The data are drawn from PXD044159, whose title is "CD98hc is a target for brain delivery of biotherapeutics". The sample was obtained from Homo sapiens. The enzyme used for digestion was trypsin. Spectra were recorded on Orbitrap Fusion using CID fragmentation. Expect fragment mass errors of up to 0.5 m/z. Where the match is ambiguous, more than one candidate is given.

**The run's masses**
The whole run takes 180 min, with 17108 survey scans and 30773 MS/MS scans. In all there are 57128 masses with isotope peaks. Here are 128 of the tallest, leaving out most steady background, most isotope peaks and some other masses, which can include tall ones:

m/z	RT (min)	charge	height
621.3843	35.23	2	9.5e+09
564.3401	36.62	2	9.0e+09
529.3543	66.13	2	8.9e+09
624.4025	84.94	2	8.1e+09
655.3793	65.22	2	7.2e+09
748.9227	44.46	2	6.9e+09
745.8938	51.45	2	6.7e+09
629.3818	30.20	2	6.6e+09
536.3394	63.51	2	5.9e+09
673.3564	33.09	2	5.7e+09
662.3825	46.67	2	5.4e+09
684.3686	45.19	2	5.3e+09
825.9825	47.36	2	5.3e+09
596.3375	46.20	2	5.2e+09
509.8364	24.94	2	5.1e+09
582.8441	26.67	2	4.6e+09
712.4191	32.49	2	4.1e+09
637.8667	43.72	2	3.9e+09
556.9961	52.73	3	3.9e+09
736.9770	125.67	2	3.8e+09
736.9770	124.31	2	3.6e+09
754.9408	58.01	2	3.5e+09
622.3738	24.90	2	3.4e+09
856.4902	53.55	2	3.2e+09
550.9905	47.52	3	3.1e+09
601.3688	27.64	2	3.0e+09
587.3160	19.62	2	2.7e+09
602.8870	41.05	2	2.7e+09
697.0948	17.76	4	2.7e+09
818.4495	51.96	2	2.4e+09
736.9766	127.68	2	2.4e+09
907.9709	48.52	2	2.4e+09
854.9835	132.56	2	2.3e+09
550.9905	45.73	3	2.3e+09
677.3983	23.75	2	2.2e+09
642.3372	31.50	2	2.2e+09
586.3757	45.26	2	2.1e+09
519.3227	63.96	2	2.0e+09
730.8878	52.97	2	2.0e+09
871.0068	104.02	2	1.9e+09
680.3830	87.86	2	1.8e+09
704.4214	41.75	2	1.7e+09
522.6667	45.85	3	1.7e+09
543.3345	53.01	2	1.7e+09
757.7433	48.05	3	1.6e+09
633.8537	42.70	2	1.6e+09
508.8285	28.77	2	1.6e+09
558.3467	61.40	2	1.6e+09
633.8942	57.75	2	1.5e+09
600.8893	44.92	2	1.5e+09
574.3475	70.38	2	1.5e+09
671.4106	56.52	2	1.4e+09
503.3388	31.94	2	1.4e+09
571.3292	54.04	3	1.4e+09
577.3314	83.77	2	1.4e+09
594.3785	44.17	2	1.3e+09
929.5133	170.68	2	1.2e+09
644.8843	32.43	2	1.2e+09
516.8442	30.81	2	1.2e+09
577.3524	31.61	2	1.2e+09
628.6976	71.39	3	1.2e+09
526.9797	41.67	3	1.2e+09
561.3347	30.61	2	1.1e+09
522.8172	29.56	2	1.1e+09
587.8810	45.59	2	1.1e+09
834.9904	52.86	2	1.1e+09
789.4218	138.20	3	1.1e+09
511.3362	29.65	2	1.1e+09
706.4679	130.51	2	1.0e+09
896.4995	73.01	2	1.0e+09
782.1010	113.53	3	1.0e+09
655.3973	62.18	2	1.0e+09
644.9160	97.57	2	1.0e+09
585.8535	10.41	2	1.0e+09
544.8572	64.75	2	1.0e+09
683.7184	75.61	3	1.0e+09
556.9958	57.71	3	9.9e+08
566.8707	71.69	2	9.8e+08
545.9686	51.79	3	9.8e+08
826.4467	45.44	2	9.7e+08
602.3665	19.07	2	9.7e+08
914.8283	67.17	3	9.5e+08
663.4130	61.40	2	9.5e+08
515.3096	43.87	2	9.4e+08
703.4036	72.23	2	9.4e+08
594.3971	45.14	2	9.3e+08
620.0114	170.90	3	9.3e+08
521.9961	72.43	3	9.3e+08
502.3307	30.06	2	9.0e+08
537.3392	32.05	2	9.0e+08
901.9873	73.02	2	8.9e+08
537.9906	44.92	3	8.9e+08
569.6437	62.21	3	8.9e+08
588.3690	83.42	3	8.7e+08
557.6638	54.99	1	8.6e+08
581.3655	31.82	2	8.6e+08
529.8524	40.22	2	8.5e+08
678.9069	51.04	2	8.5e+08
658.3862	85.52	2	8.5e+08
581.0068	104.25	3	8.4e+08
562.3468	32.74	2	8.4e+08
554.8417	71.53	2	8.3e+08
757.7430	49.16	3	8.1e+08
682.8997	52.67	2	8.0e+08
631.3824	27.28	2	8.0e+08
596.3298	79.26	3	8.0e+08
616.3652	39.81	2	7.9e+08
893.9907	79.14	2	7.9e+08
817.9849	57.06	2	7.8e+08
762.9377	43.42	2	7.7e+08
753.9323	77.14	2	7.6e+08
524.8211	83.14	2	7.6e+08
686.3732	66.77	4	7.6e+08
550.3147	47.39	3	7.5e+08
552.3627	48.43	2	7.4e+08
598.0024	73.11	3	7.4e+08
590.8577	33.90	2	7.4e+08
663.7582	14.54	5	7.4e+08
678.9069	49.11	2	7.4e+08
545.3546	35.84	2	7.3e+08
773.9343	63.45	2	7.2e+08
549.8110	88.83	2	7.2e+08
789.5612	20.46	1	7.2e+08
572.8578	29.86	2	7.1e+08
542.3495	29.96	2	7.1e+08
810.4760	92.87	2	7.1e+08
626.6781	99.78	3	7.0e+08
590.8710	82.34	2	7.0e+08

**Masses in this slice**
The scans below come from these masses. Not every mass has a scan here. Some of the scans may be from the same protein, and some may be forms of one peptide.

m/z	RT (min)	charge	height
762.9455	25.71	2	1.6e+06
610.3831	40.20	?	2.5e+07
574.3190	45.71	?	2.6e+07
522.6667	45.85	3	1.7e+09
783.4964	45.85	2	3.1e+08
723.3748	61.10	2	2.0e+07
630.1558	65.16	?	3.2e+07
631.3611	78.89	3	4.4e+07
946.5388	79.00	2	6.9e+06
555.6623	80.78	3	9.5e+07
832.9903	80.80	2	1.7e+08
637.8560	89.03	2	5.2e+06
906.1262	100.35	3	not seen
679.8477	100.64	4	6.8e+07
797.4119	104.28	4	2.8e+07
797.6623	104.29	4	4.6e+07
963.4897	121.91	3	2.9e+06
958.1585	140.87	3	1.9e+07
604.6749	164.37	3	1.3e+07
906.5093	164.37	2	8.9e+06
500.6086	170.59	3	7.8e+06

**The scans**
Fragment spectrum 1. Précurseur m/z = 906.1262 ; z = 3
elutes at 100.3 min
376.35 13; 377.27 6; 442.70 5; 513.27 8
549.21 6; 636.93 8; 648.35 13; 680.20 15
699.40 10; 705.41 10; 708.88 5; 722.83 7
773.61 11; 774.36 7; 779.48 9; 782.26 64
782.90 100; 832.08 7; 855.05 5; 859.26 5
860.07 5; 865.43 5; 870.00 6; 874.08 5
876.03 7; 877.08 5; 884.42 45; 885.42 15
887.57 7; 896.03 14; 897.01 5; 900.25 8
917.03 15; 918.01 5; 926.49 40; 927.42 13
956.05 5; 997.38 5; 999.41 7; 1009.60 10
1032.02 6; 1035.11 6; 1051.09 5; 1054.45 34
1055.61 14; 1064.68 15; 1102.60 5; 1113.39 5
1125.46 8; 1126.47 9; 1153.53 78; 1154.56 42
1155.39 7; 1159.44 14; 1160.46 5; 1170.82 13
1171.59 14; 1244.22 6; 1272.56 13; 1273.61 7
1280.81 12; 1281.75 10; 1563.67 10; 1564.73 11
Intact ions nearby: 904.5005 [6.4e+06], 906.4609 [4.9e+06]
Leading candidate: [+229.1629]-FTAVYDAGVPGHLC[+57.0215]DGQWHK[+229.1629]
How sure: confident
Ion assignments:
376.35 y1+ +K[+229.1629]
513.27 y2+ +H
699.40 y3+ +W
884.42 y5+ +GQ
442.70 y5++
999.41 y6+ +D
1159.44 y7+ +C[+57.0215]
1272.56 y8+ +L
636.93 y8++
705.41 y9++ +H
1563.67 y11+ +PG
782.26 y11++
832.08 y12++ +V
896.03 y14++ +AG
1035.11 y16++ +YD
549.21 b3+ +[+229.1629]-FTA
648.35 b4+ +V
926.49 b6+ +YD
997.38 b7+ +A
1054.45 b8+ +G
1153.53 b9+ +V
722.83 b12++ +PGH
779.48 b13++ +L
917.03 b15++ +C[+57.0215]D
1009.60 b17++ +GQ
1102.60 b18++ +W
1170.82 y19++ or b19++
900.25 precursor-H2O+++
885.42 y5+ 13C
927.42 b6+ 13C
1055.61 b8+ 13C
1154.56 b9+ 13C
1160.46 y7+ 13C
1273.61 y8+ 13C
1564.73 y11+ 13C

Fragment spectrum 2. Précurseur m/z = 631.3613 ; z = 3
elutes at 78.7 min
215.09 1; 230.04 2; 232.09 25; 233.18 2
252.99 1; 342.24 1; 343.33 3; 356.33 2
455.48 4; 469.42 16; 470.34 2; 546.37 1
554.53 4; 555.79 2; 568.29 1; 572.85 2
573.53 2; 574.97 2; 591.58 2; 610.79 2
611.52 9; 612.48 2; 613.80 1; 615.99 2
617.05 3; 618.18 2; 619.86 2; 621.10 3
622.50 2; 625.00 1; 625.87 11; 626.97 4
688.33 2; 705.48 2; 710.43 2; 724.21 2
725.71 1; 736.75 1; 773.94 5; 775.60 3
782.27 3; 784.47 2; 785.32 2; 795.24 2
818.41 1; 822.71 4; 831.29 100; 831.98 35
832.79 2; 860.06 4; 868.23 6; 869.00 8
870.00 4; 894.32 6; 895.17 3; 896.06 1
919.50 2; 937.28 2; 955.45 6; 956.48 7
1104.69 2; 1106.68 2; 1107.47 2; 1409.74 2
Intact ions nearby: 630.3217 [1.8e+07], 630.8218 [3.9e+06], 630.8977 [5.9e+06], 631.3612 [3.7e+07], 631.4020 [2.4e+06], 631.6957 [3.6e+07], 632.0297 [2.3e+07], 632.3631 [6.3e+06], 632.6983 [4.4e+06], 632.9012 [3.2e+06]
Leading candidate: [+229.1629]-IVIRPEPNLFHDGR
How sure: confident
Ion assignments:
232.09 y2+ +GR
955.45 y8+
591.58 y10++ +PE
775.60 y13++ +VIR
343.33 b1+ +[+229.1629]-I
574.97 b8++
831.29 b12++
622.50 b9-H2O++
469.42 b6++ or y8-H2O++

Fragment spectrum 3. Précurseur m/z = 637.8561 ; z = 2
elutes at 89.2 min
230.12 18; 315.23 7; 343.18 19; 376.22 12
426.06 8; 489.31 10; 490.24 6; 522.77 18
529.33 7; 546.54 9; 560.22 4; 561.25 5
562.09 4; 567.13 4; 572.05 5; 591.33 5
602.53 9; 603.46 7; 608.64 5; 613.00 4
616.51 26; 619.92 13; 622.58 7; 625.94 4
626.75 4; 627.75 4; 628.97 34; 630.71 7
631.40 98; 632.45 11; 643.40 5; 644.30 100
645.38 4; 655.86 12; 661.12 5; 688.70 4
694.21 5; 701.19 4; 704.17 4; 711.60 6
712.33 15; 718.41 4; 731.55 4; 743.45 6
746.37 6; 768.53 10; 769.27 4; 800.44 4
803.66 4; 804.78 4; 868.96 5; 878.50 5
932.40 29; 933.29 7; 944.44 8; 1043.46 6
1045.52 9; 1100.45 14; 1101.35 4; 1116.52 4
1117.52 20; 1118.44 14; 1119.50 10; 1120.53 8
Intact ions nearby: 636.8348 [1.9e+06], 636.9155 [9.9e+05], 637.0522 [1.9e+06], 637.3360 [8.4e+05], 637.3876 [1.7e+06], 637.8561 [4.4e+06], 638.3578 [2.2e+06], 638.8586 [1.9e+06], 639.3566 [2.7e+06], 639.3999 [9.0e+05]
Leading candidate: [+229.1629]-LWDVGSGVGR
How sure: confident
Ion assignments:
631.40 y7+
746.37 y8+ +D
932.40 y9+ +W
343.18 b1+ +[+229.1629]-L
529.33 b2+ +W
644.30 b3+ +D
743.45 b4+ +V
800.44 b5+ +G
944.44 b7+ +SG
1043.46 b8+ +V
1100.45 b9+ +G
315.23 a1+
628.97 precursor-H2O++
632.45 y7+ 13C
645.38 b3+ 13C
933.29 y9+ 13C
1101.35 b9+ 13C

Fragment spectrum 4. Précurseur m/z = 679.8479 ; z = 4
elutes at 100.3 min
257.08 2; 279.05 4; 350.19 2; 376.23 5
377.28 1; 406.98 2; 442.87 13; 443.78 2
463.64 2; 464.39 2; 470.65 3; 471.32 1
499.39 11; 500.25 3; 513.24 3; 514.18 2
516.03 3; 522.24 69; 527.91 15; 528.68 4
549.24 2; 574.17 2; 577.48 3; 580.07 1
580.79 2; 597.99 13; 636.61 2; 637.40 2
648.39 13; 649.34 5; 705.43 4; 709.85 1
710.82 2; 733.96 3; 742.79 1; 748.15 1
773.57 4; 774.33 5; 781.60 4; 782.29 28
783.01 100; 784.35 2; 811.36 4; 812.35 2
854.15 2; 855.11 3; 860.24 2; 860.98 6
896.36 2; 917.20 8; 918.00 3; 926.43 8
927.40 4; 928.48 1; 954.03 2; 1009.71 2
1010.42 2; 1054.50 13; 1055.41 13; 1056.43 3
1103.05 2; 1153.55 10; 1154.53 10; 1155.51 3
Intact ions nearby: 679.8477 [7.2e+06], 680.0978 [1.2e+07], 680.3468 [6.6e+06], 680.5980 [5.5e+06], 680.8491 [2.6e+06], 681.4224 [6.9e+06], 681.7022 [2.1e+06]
The same neutral mass as scan 1, at another charge and at about the same time. The peaks in common include that scan's b8+, b9+, b15++, y1+, y2+, y5++, y9++ and y11++.
Leading candidate: [+229.1629]-FTAVYDAGVPGHLC[+57.0215]DGQWHK[+229.1629]
How sure: confident
Ion assignments:
376.23 y1+ +K[+229.1629]
513.24 y2+ +H
350.19 y3++ +W
442.87 y5++ +GQ
705.43 y9++
733.96 y10++ +G
782.29 y11++ +P
522.24 y11+++
597.99 y14+++ +AGV
549.24 b3+ +[+229.1629]-FTA
648.39 b4+ +V
811.36 b5+ +Y
926.43 b6+ +D
499.39 b7++ +A
1054.50 b8+ +G
527.91 b8++
1153.55 b9+ +V
917.20 b15++
649.34 b4+ 13C
812.35 b5+ 13C
927.40 b6+ 13C

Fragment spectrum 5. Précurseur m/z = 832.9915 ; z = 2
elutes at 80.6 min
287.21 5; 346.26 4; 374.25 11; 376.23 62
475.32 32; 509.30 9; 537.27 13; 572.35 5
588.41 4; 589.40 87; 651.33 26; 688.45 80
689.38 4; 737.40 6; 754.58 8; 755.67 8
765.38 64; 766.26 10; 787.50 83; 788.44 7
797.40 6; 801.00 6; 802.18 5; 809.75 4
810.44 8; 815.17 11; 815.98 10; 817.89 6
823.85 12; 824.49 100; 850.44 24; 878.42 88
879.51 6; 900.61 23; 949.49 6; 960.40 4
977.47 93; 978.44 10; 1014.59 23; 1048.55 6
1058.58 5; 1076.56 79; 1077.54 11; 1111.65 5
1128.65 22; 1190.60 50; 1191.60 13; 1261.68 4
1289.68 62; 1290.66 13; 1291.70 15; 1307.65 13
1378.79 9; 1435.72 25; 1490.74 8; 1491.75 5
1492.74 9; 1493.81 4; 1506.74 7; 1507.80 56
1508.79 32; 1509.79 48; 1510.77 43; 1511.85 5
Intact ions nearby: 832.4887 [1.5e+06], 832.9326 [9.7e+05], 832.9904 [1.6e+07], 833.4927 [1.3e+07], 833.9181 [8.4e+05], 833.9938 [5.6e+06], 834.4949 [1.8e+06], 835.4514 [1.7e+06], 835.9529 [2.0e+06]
Leading candidate: [+229.1629]-GSYNNIVVNVK[+229.1629]
How sure: confident
Ion assignments:
376.23 y1+ +K[+229.1629]
475.32 y2+ +V
589.40 y3+ +N
688.45 y4+ +V
787.50 y5+ +V
900.61 y6+ +I
1014.59 y7+ +N
1128.65 y8+ +N
1291.70 y9+ +Y
1378.79 y10+ +S
287.21 b1+ +[+229.1629]-G
374.25 b2+ +S
537.27 b3+ +Y
651.33 b4+ +N
765.38 b5+ +N
878.42 b6+ +I
977.47 b7+ +V
1076.56 b8+ +V
1190.60 b9+ +N
1289.68 b10+ +V
572.35 y3-NH3+
1111.65 y8-NH3+
960.40 b7-NH3+
1058.58 b8-H2O+
346.26 a2+
509.30 a3+
737.40 a5+
850.44 a6+
949.49 a7+
1048.55 a8+
1261.68 a10+
823.85 precursor-H2O++
689.38 y4+ 13C
766.26 b5+ 13C
788.44 y5+ 13C
879.51 b6+ 13C
978.44 b7+ 13C
1077.54 b8+ 13C
1191.60 b9+ 13C
1290.66 b10+ 13C

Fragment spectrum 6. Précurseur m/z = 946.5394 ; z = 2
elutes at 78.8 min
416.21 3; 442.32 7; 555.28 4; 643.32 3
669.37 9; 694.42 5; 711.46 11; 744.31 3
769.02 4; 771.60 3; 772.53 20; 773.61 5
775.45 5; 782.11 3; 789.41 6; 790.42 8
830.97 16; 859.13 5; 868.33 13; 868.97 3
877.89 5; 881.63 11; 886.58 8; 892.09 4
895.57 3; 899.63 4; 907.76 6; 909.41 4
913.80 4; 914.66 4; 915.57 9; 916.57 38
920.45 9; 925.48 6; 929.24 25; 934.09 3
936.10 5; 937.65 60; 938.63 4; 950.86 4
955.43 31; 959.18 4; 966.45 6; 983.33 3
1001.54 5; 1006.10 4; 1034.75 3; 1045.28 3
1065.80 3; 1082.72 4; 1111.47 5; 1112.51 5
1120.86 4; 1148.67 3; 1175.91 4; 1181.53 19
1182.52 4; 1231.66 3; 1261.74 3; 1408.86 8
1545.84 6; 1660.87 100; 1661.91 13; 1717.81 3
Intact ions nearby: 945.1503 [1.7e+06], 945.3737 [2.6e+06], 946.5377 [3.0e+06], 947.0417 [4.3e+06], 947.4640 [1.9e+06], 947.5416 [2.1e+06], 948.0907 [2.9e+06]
Same neutral mass as scan 2, at another charge and at about the same time. Shared peaks include that scan's b12++, y8+ and y13++.
Leading candidate: [+229.1629]-IVIRPEPNLFHDGR
How sure: confident
Ion assignments:
744.31 y6+
955.43 y8+ +PN
1181.53 y10+ +PE
669.37 y11++ +R
775.45 y13++ +VI
442.32 b2+ +[+229.1629]-IV
555.28 b3+ +I
711.46 b4+ +R
1034.75 b7+ +PEP
1148.67 b8+ +N
1261.74 b9+ +L
1408.86 b10+ +F
1545.84 b11+ +H
1660.87 b12+ +D
830.97 b12++
1717.81 b13+ +G
694.42 b4-NH3+
790.42 b5-H2O+
920.45 b6-NH3+
1182.52 y10+ 13C
1661.91 b12+ 13C

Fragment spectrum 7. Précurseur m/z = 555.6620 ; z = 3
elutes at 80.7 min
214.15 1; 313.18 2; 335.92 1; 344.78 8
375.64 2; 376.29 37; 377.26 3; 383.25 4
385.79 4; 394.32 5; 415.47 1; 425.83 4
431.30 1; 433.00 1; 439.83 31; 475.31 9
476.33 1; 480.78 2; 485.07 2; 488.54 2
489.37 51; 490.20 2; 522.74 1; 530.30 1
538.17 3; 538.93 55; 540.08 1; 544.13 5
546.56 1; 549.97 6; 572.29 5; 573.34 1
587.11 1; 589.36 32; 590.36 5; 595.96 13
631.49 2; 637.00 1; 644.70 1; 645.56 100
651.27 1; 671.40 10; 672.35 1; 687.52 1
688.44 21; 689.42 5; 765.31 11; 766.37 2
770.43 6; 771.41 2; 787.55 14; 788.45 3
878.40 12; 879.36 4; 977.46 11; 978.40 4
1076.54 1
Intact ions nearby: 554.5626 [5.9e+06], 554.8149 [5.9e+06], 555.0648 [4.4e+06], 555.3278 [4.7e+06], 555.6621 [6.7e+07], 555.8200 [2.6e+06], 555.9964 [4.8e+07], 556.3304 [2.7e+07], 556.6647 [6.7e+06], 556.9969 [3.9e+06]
Same neutral mass as scan 5, at another charge and at about the same time. Recurring here: scan 5's b6+, b7+, b8+, y1+, y2+, y3+, y4+ and y5+.
Leading candidate: [+229.1629]-GSYNNIVVNVK[+229.1629]
How sure: confident
Ion assignments:
376.29 y1+ +K[+229.1629]
475.31 y2+ +V
589.36 y3+ +N
688.44 y4+ +V
344.78 y4++
787.55 y5+ +V
394.32 y5++
765.31 b5+
383.25 b5++
878.40 b6+ +I
439.83 b6++
977.46 b7+ +V
489.37 b7++
1076.54 b8+ +V
538.93 b8++
595.96 b9++ +N
645.56 b10++ +V
572.29 y3-NH3+
671.40 y4-NH3+
770.43 y5-NH3+
549.97 precursor-H2O+++
377.26 y1+ 13C
476.33 y2+ 13C
573.34 y3-NH3+ 13C
590.36 y3+ 13C
672.35 y4-NH3+ 13C
689.42 y4+ 13C
766.37 b5+ 13C
771.41 y5-NH3+ 13C
788.45 y5+ 13C
879.36 b6+ 13C
978.40 b7+ 13C

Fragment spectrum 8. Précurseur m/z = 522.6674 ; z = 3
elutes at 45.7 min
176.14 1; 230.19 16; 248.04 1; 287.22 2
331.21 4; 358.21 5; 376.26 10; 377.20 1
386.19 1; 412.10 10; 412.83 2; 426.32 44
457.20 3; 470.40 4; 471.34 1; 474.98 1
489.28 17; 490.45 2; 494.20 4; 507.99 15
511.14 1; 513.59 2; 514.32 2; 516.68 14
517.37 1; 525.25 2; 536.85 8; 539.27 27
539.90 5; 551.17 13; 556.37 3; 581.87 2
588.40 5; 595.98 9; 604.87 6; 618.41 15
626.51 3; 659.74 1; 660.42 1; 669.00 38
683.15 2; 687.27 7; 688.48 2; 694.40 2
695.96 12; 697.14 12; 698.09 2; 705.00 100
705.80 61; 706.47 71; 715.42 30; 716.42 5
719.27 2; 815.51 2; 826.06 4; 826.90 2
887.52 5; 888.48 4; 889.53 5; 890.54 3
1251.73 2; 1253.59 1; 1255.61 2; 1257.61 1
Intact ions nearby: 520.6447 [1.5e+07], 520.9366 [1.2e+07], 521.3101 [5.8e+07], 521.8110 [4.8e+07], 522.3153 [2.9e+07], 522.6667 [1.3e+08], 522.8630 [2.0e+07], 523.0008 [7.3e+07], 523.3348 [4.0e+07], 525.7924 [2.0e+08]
Leading candidate: [+229.1629]-TYK[+229.1629]PEIK[+229.1629]
How sure: confident
Ion assignments:
376.26 y1+ +K[+229.1629]
489.28 y2+ +I
618.41 y3+ +E
715.42 y4+ +P
536.85 y5++ +K[+229.1629]
412.83 y6+++ +Y
331.21 b1+ +[+229.1629]-T
494.20 b2+ +Y
426.32 b3++ +K[+229.1629]
539.27 b5++ +PE
595.98 b6++ +I
516.68 precursor-H2O+++
377.20 y1+ 13C
490.45 y2+ 13C
716.42 y4+ 13C

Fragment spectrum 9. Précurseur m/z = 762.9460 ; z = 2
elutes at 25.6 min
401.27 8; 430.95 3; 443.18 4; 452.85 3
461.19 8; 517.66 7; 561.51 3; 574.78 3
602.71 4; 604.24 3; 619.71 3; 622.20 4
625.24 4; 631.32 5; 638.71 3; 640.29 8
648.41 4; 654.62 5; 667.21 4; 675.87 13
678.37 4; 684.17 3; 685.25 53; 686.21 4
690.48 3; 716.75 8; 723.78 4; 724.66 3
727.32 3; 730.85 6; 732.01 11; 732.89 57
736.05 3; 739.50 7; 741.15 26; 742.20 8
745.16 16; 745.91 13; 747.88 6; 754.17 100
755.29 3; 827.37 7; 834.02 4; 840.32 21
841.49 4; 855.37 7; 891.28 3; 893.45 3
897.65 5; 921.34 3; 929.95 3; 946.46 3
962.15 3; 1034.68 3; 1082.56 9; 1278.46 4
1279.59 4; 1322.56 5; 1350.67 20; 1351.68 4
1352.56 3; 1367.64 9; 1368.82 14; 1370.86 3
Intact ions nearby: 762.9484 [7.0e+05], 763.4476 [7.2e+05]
Leading candidate: [+229.1629]-GRLEVHLSTGAR
How sure: confident
Ion assignments:
604.24 y6+
741.15 y7+ +H
840.32 y8+ +V
1082.56 y10+ +LE
619.71 y11++ +R
443.18 b2+ +[+229.1629]-GR
685.25 b4+ +LE
921.34 b6+ +VH
1279.59 b10+
640.29 b10++
1350.67 b11+ +A
675.87 b11++
667.21 b4-H2O+
893.45 a6+
754.17 precursor-H2O++
686.21 b4+ 13C
742.20 y7+ 13C
841.49 y8+ 13C
1351.68 b11+ 13C

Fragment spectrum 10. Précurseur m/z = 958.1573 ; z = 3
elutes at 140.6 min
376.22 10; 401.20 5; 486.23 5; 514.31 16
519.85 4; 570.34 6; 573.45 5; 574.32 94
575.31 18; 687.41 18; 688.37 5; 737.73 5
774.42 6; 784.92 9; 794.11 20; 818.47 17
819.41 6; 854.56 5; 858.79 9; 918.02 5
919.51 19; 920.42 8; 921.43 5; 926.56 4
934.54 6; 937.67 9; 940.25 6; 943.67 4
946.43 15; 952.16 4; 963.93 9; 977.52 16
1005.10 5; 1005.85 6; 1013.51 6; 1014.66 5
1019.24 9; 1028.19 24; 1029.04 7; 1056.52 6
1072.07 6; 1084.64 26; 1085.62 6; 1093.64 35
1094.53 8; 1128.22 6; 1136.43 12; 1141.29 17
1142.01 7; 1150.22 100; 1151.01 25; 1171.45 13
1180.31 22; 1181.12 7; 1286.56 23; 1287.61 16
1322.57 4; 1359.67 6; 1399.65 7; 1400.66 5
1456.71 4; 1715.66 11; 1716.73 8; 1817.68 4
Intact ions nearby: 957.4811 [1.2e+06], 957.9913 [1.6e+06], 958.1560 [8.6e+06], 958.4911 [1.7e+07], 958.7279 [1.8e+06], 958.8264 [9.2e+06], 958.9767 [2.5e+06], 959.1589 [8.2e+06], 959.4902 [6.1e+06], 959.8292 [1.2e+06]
Leading candidate: [+229.1629]-NGLPYFSYDLGSGDTHTMIPTK[+229.1629]
How sure: confident
Ion assignments:
376.22 y1+ +K[+229.1629]
574.32 y3+ +PT
687.41 y4+ +I
818.47 y5+ +M
919.51 y6+ +T
1056.52 y7+ +H
794.11 y13++
1180.31 y19++
401.20 b2+ +[+229.1629]-NG
514.31 b3+ +L
774.42 b5+ +PY
1286.56 b9+
1399.65 b10+ +L
1456.71 b11+ +G
1715.66 b14+ +SGD
858.79 b14++
977.52 b16++ +TH
1028.19 b17++ +T
1093.64 b18++ +M
1150.22 b19++ +I
784.92 y13-H2O++
1084.64 b18-H2O++
1141.29 b19-H2O++
486.23 a3+
1019.24 b17-H2O++ or b17-NH3++
952.16 precursor-H2O+++
575.31 y3+ 13C
688.37 y4+ 13C
819.41 y5+ 13C
920.42 y6+ 13C
1287.61 b9+ 13C
1400.66 b10+ 13C
1716.73 b14+ 13C

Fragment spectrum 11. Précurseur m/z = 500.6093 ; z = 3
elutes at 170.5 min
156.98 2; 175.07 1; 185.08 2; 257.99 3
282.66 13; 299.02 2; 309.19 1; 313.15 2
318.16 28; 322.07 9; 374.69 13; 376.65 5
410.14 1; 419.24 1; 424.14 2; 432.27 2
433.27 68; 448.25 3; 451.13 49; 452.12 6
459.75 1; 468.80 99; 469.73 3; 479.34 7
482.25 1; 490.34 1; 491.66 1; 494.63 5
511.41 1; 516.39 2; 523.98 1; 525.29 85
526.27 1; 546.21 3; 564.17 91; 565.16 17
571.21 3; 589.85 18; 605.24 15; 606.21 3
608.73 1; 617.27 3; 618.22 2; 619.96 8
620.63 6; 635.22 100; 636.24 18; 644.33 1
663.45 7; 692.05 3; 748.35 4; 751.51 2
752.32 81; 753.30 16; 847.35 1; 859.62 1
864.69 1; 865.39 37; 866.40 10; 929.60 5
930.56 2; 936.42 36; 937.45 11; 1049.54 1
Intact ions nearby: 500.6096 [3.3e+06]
Leading candidate: [+229.1629]-FIDFLAIEM[+15.9949]R
How sure: confident
Ion assignments:
322.07 y2+ +M[+15.9949]R
451.13 y3+ +E
564.17 y4+ +I
282.66 y4++
635.22 y5+ +A
318.16 y5++
748.35 y6+ +L
374.69 y6++
448.25 y7++ +F
605.24 b3+ +[+229.1629]-FID
752.32 b4+ +F
376.65 b4++
865.39 b5+ +L
433.27 b5++
936.42 b6+ +A
468.80 b6++
1049.54 b7+ +I
525.29 b7++
589.85 b8++ +E
663.45 b9++ +M[+15.9949]
546.21 y4-H2O+
617.27 y5-H2O+
516.39 b7-H2O++
494.63 precursor-H2O+++
452.12 y3+ 13C
565.16 y4+ 13C
606.21 b3+ 13C
636.24 y5+ 13C
753.30 b4+ 13C
866.40 b5+ 13C
937.45 b6+ 13C

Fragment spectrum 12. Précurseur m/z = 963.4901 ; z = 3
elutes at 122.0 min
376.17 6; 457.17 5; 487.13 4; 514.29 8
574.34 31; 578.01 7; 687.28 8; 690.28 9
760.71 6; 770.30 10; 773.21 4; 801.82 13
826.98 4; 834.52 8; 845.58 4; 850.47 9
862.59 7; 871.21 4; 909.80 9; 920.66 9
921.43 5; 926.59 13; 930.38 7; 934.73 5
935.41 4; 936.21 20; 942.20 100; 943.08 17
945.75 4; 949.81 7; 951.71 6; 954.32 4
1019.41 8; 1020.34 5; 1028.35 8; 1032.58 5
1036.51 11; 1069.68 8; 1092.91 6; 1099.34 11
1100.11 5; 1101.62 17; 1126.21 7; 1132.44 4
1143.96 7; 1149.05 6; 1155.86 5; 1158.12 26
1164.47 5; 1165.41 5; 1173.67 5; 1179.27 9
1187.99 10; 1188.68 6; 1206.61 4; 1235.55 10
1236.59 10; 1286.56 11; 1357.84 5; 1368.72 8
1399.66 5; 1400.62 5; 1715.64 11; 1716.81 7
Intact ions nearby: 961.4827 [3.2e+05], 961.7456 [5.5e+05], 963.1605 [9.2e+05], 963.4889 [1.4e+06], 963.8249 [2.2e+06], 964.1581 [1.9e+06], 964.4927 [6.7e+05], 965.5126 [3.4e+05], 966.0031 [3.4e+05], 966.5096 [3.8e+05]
Against scan 10, this peptide measures about 16.00 Da heavier. Recurring here: that scan's b3+, b9+, b10+, b14+, y1+, y3+ and y4+. Moved by the same mass, divided by the ion's charge: scan 10's b18++ to 1101.62, b19++ to 1158.12, y5+ to 834.52, y6+ to 935.41, y13++ to 801.82.
Leading candidate: [+229.1629]-NGLPYFSYDLGSGDTHTM[+15.9949]IPTK[+229.1629]
How sure: confident
Ion assignments:
376.17 y1+ +K[+229.1629]
574.34 y3+ +PT
687.28 y4+ +I
834.52 y5+ +M[+15.9949]
935.41 y6+ +T
1173.67 y8+ +TH
801.82 y13++
1187.99 y19++
514.29 b3+ +[+229.1629]-NGL
1286.56 b9+
1399.66 b10+ +L
1715.64 b14+
1101.62 b18++
1158.12 b19++ +I
1206.61 b20++ +P
850.47 y14-H2O++
1179.27 y19-H2O++
1235.55 y20-H2O++
1149.05 b19-H2O++
1019.41 b17-NH3++ or b17-H2O++
1716.81 b14+ 13C

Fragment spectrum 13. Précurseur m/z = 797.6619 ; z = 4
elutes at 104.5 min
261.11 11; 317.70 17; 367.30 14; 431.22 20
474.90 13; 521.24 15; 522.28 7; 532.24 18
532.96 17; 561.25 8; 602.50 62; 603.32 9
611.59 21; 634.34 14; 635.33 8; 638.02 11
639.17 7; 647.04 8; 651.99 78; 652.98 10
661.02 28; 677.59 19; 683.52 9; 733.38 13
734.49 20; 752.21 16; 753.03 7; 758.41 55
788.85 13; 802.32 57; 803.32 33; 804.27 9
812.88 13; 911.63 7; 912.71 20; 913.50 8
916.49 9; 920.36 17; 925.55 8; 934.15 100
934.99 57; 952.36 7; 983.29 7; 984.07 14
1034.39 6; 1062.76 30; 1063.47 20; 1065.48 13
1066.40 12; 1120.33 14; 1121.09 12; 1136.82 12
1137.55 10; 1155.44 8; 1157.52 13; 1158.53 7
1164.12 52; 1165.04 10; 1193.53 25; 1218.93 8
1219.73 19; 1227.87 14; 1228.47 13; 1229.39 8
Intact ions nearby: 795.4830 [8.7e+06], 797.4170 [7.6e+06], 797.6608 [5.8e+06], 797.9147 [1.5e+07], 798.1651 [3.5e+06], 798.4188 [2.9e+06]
Leading candidate: [+229.1629]-GPHLVQSDGTVPFWAHAGNAIPSSDQIR selected as M+1
How sure: tentative
Lower-ranked matches: [+229.1629]-GPHLVQSDGTVPFWAHAGNAIPSSDQ[+0.9840]IR - doubtful; [+229.1629]-GPHLVQSDGTVPFWAHAGN[+0.9840]AIPSSDQIR - doubtful
Ion assignments (top candidate):
802.32 y7+
1157.52 y11+
1228.47 y12+ +A
683.52 y13++ +H
934.15 y17++
983.29 y18++ +V
1034.39 y19++ +T
1062.76 y20++ +G
1227.87 y23++ +QSD
521.24 b3+ +[+229.1629]-GPH
261.11 b3++
634.34 b4+ +L
317.70 b4++
733.38 b5+ +V
367.30 b5++
431.22 b6++ +Q
474.90 b7++ +S
1063.47 b8+ +D
532.24 b8++
611.59 b10++ +GT
661.02 b11++ +V
911.63 b15++
677.59 b17+++ +HA
734.49 b19+++ +GN
1136.82 b20++ +A
758.41 b20+++
1120.33 y21++ or b9+
1193.53 b21++ or a10+
522.28 b3+ 13C
803.32 y7+ 13C
1158.53 y11+ 13C
1229.39 y12+ 13C

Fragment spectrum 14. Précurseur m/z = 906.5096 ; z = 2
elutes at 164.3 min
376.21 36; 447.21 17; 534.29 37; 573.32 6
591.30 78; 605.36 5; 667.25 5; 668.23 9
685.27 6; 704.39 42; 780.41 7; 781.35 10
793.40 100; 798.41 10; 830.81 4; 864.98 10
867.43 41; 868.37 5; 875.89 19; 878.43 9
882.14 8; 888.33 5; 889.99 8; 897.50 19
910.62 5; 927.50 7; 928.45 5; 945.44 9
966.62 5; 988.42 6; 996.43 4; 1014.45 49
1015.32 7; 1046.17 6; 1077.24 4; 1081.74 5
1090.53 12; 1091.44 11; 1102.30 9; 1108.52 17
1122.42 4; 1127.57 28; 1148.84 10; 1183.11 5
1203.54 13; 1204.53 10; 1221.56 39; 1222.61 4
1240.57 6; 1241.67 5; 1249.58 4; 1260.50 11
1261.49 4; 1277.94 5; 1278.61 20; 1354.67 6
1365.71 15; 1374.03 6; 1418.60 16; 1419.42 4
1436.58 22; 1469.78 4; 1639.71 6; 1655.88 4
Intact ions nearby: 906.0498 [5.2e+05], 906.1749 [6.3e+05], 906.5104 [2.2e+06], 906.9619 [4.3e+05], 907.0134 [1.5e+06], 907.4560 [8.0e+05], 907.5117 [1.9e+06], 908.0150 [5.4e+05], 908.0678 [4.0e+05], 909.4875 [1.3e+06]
Leading candidate: TAVADNLLFYLGSAK[+229.1629]
How sure: confident
Ion assignments:
376.21 y1+ +K[+229.1629]
447.21 y2+ +A
534.29 y3+ +S
591.30 y4+ +G
704.39 y5+ +L
867.43 y6+ +Y
1014.45 y7+ +F
1127.57 y8+ +L
1240.57 y9+ +L
1354.67 y10+ +N
1469.78 y11+ +D
685.27 b7+
798.41 b8+ +L
945.44 b9+ +F
1108.52 b10+ +Y
1221.56 b11+ +L
1278.61 b12+ +G
1365.71 b13+ +S
1436.58 b14+ +A
573.32 y4-H2O+
996.43 y7-H2O+
667.25 b7-H2O+
668.23 b7-NH3+
780.41 b8-H2O+
781.35 b8-NH3+
927.50 b9-H2O+
1090.53 b10-H2O+
1203.54 b11-H2O+
1260.50 b12-H2O+
1418.60 b14-H2O+
897.50 precursor-H2O++
868.37 y6+ 13C
1015.32 y7+ 13C
1241.67 y9+ 13C
1419.42 b14-H2O+ 13C

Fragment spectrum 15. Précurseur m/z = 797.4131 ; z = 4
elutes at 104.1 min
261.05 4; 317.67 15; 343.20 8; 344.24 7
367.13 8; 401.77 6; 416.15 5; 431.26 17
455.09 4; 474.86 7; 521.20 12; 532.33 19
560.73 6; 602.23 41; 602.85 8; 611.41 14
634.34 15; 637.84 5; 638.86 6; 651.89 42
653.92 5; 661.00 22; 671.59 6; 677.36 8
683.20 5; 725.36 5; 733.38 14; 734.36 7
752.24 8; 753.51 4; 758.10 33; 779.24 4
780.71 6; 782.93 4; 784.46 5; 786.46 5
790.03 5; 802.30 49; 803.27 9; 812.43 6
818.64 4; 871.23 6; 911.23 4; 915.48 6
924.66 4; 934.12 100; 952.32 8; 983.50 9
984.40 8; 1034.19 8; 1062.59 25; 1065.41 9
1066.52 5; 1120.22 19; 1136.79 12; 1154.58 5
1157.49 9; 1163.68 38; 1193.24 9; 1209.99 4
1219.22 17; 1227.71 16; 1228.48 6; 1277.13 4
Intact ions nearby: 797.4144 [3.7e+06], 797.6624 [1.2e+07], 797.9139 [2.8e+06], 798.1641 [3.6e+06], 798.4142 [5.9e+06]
Leading candidate: [+229.1629]-GPHLVQSDGTVPFWAHAGNAIPSSDQIR
How sure: confident
Ion assignments:
416.15 y3+ +QIR
802.30 y7+
401.77 y7++
915.48 y8+ +I
1157.49 y11+ +GNA
934.12 y17++
983.50 y18++ +V
1062.59 y20++ +GT
1120.22 y21++ +D
1163.68 y22++ +S
1227.71 y23++ +Q
1277.13 y24++ +V
521.20 b3+ +[+229.1629]-GPH
261.05 b3++
634.34 b4+ +L
317.67 b4++
733.38 b5+ +V
431.26 b6++ +Q
474.86 b7++ +S
532.33 b8++ +D
560.73 b9++ +G
611.41 b10++ +T
661.00 b11++ +V
782.93 b13++ +PF
1136.79 b20++
758.10 b20+++
1193.24 b21++ +I
651.89 b11-H2O++
367.13 b5++ or b2-NH3+
734.36 b5+ 13C
803.27 y7+ 13C

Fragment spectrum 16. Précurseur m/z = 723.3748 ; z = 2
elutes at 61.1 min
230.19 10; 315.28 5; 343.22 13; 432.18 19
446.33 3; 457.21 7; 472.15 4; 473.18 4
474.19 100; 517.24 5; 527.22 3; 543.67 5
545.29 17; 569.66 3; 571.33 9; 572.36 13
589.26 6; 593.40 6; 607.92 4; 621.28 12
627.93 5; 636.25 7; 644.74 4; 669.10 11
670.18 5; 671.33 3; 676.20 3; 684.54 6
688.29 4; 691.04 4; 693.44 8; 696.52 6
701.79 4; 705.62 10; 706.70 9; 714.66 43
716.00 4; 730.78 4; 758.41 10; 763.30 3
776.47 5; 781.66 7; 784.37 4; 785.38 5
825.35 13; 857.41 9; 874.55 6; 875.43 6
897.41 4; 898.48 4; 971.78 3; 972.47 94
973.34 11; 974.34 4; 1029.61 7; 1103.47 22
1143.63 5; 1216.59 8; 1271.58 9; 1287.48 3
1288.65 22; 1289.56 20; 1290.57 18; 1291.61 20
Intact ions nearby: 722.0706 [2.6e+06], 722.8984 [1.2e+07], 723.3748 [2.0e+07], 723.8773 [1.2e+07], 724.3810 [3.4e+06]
Leading candidate: [+229.1629]-LMFHVDNGAGR
How sure: fairly confident
Ion assignments:
474.19 y5+
589.26 y6+ +D
688.29 y7+ +V
825.35 y8+ +H
972.47 y9+ +F
1103.47 y10+ +M
343.22 b1+ +[+229.1629]-L
621.28 b3+ +MF
758.41 b4+ +H
857.41 b5+ +V
1143.63 b8+ +DNG
572.36 b8++
1271.58 b10+ +AG
315.28 a1+
446.33 a2+
593.40 a3+
714.66 precursor-H2O++
973.34 y9+ 13C

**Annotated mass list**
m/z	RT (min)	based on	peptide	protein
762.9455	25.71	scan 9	[+229.1629]-GRLEVHLSTGAR	LAMA2
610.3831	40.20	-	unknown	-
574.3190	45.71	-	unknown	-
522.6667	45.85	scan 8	[+229.1629]-TYK[+229.1629]PEIK[+229.1629]	LAMA2
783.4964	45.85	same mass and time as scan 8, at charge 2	[+229.1629]-TYK[+229.1629]PEIK[+229.1629]	LAMA2
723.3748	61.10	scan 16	[+229.1629]-LMFHVDNGAGR	LAMA2
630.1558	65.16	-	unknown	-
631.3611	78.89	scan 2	[+229.1629]-IVIRPEPNLFHDGR	LAMA2
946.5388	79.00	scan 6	[+229.1629]-IVIRPEPNLFHDGR	LAMA2
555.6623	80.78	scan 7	[+229.1629]-GSYNNIVVNVK[+229.1629]	LAMA2
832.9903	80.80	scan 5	[+229.1629]-GSYNNIVVNVK[+229.1629]	LAMA2
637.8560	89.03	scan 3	[+229.1629]-LWDVGSGVGR	LAMA2
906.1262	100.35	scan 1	[+229.1629]-FTAVYDAGVPGHLC[+57.0215]DGQWHK[+229.1629]	LAMA2
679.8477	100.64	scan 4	[+229.1629]-FTAVYDAGVPGHLC[+57.0215]DGQWHK[+229.1629]	LAMA2
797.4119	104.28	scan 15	[+229.1629]-GPHLVQSDGTVPFWAHAGNAIPSSDQIR	LMAN1
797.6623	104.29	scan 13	[+229.1629]-GPHLVQSDGTVPFWAHAGNAIPSSDQIR selected as M+1 (uncertain)	LMAN1, if the peptide is right
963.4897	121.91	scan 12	[+229.1629]-NGLPYFSYDLGSGDTHTM[+15.9949]IPTK[+229.1629]	LAMA2
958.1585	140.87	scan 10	[+229.1629]-NGLPYFSYDLGSGDTHTMIPTK[+229.1629]	LAMA2
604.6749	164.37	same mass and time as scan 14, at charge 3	TAVADNLLFYLGSAK[+229.1629]	LAMA2
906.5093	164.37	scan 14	TAVADNLLFYLGSAK[+229.1629]	LAMA2
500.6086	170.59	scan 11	[+229.1629]-FIDFLAIEM[+15.9949]R	LAMA2

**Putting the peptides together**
- Scans 1, 2, 3, 4, 5, 6, 7, 8, 9, 10, 11, 12, 14 and 16: 10 peptides of Laminin subunit alpha-2 (LAMA2, P24043). These scans cover residues 2157-2163, 2165-2200, 2207-2216, 2593-2604, 2609-2622, 2820-2841 and 2997-3027 of its 3122 residues.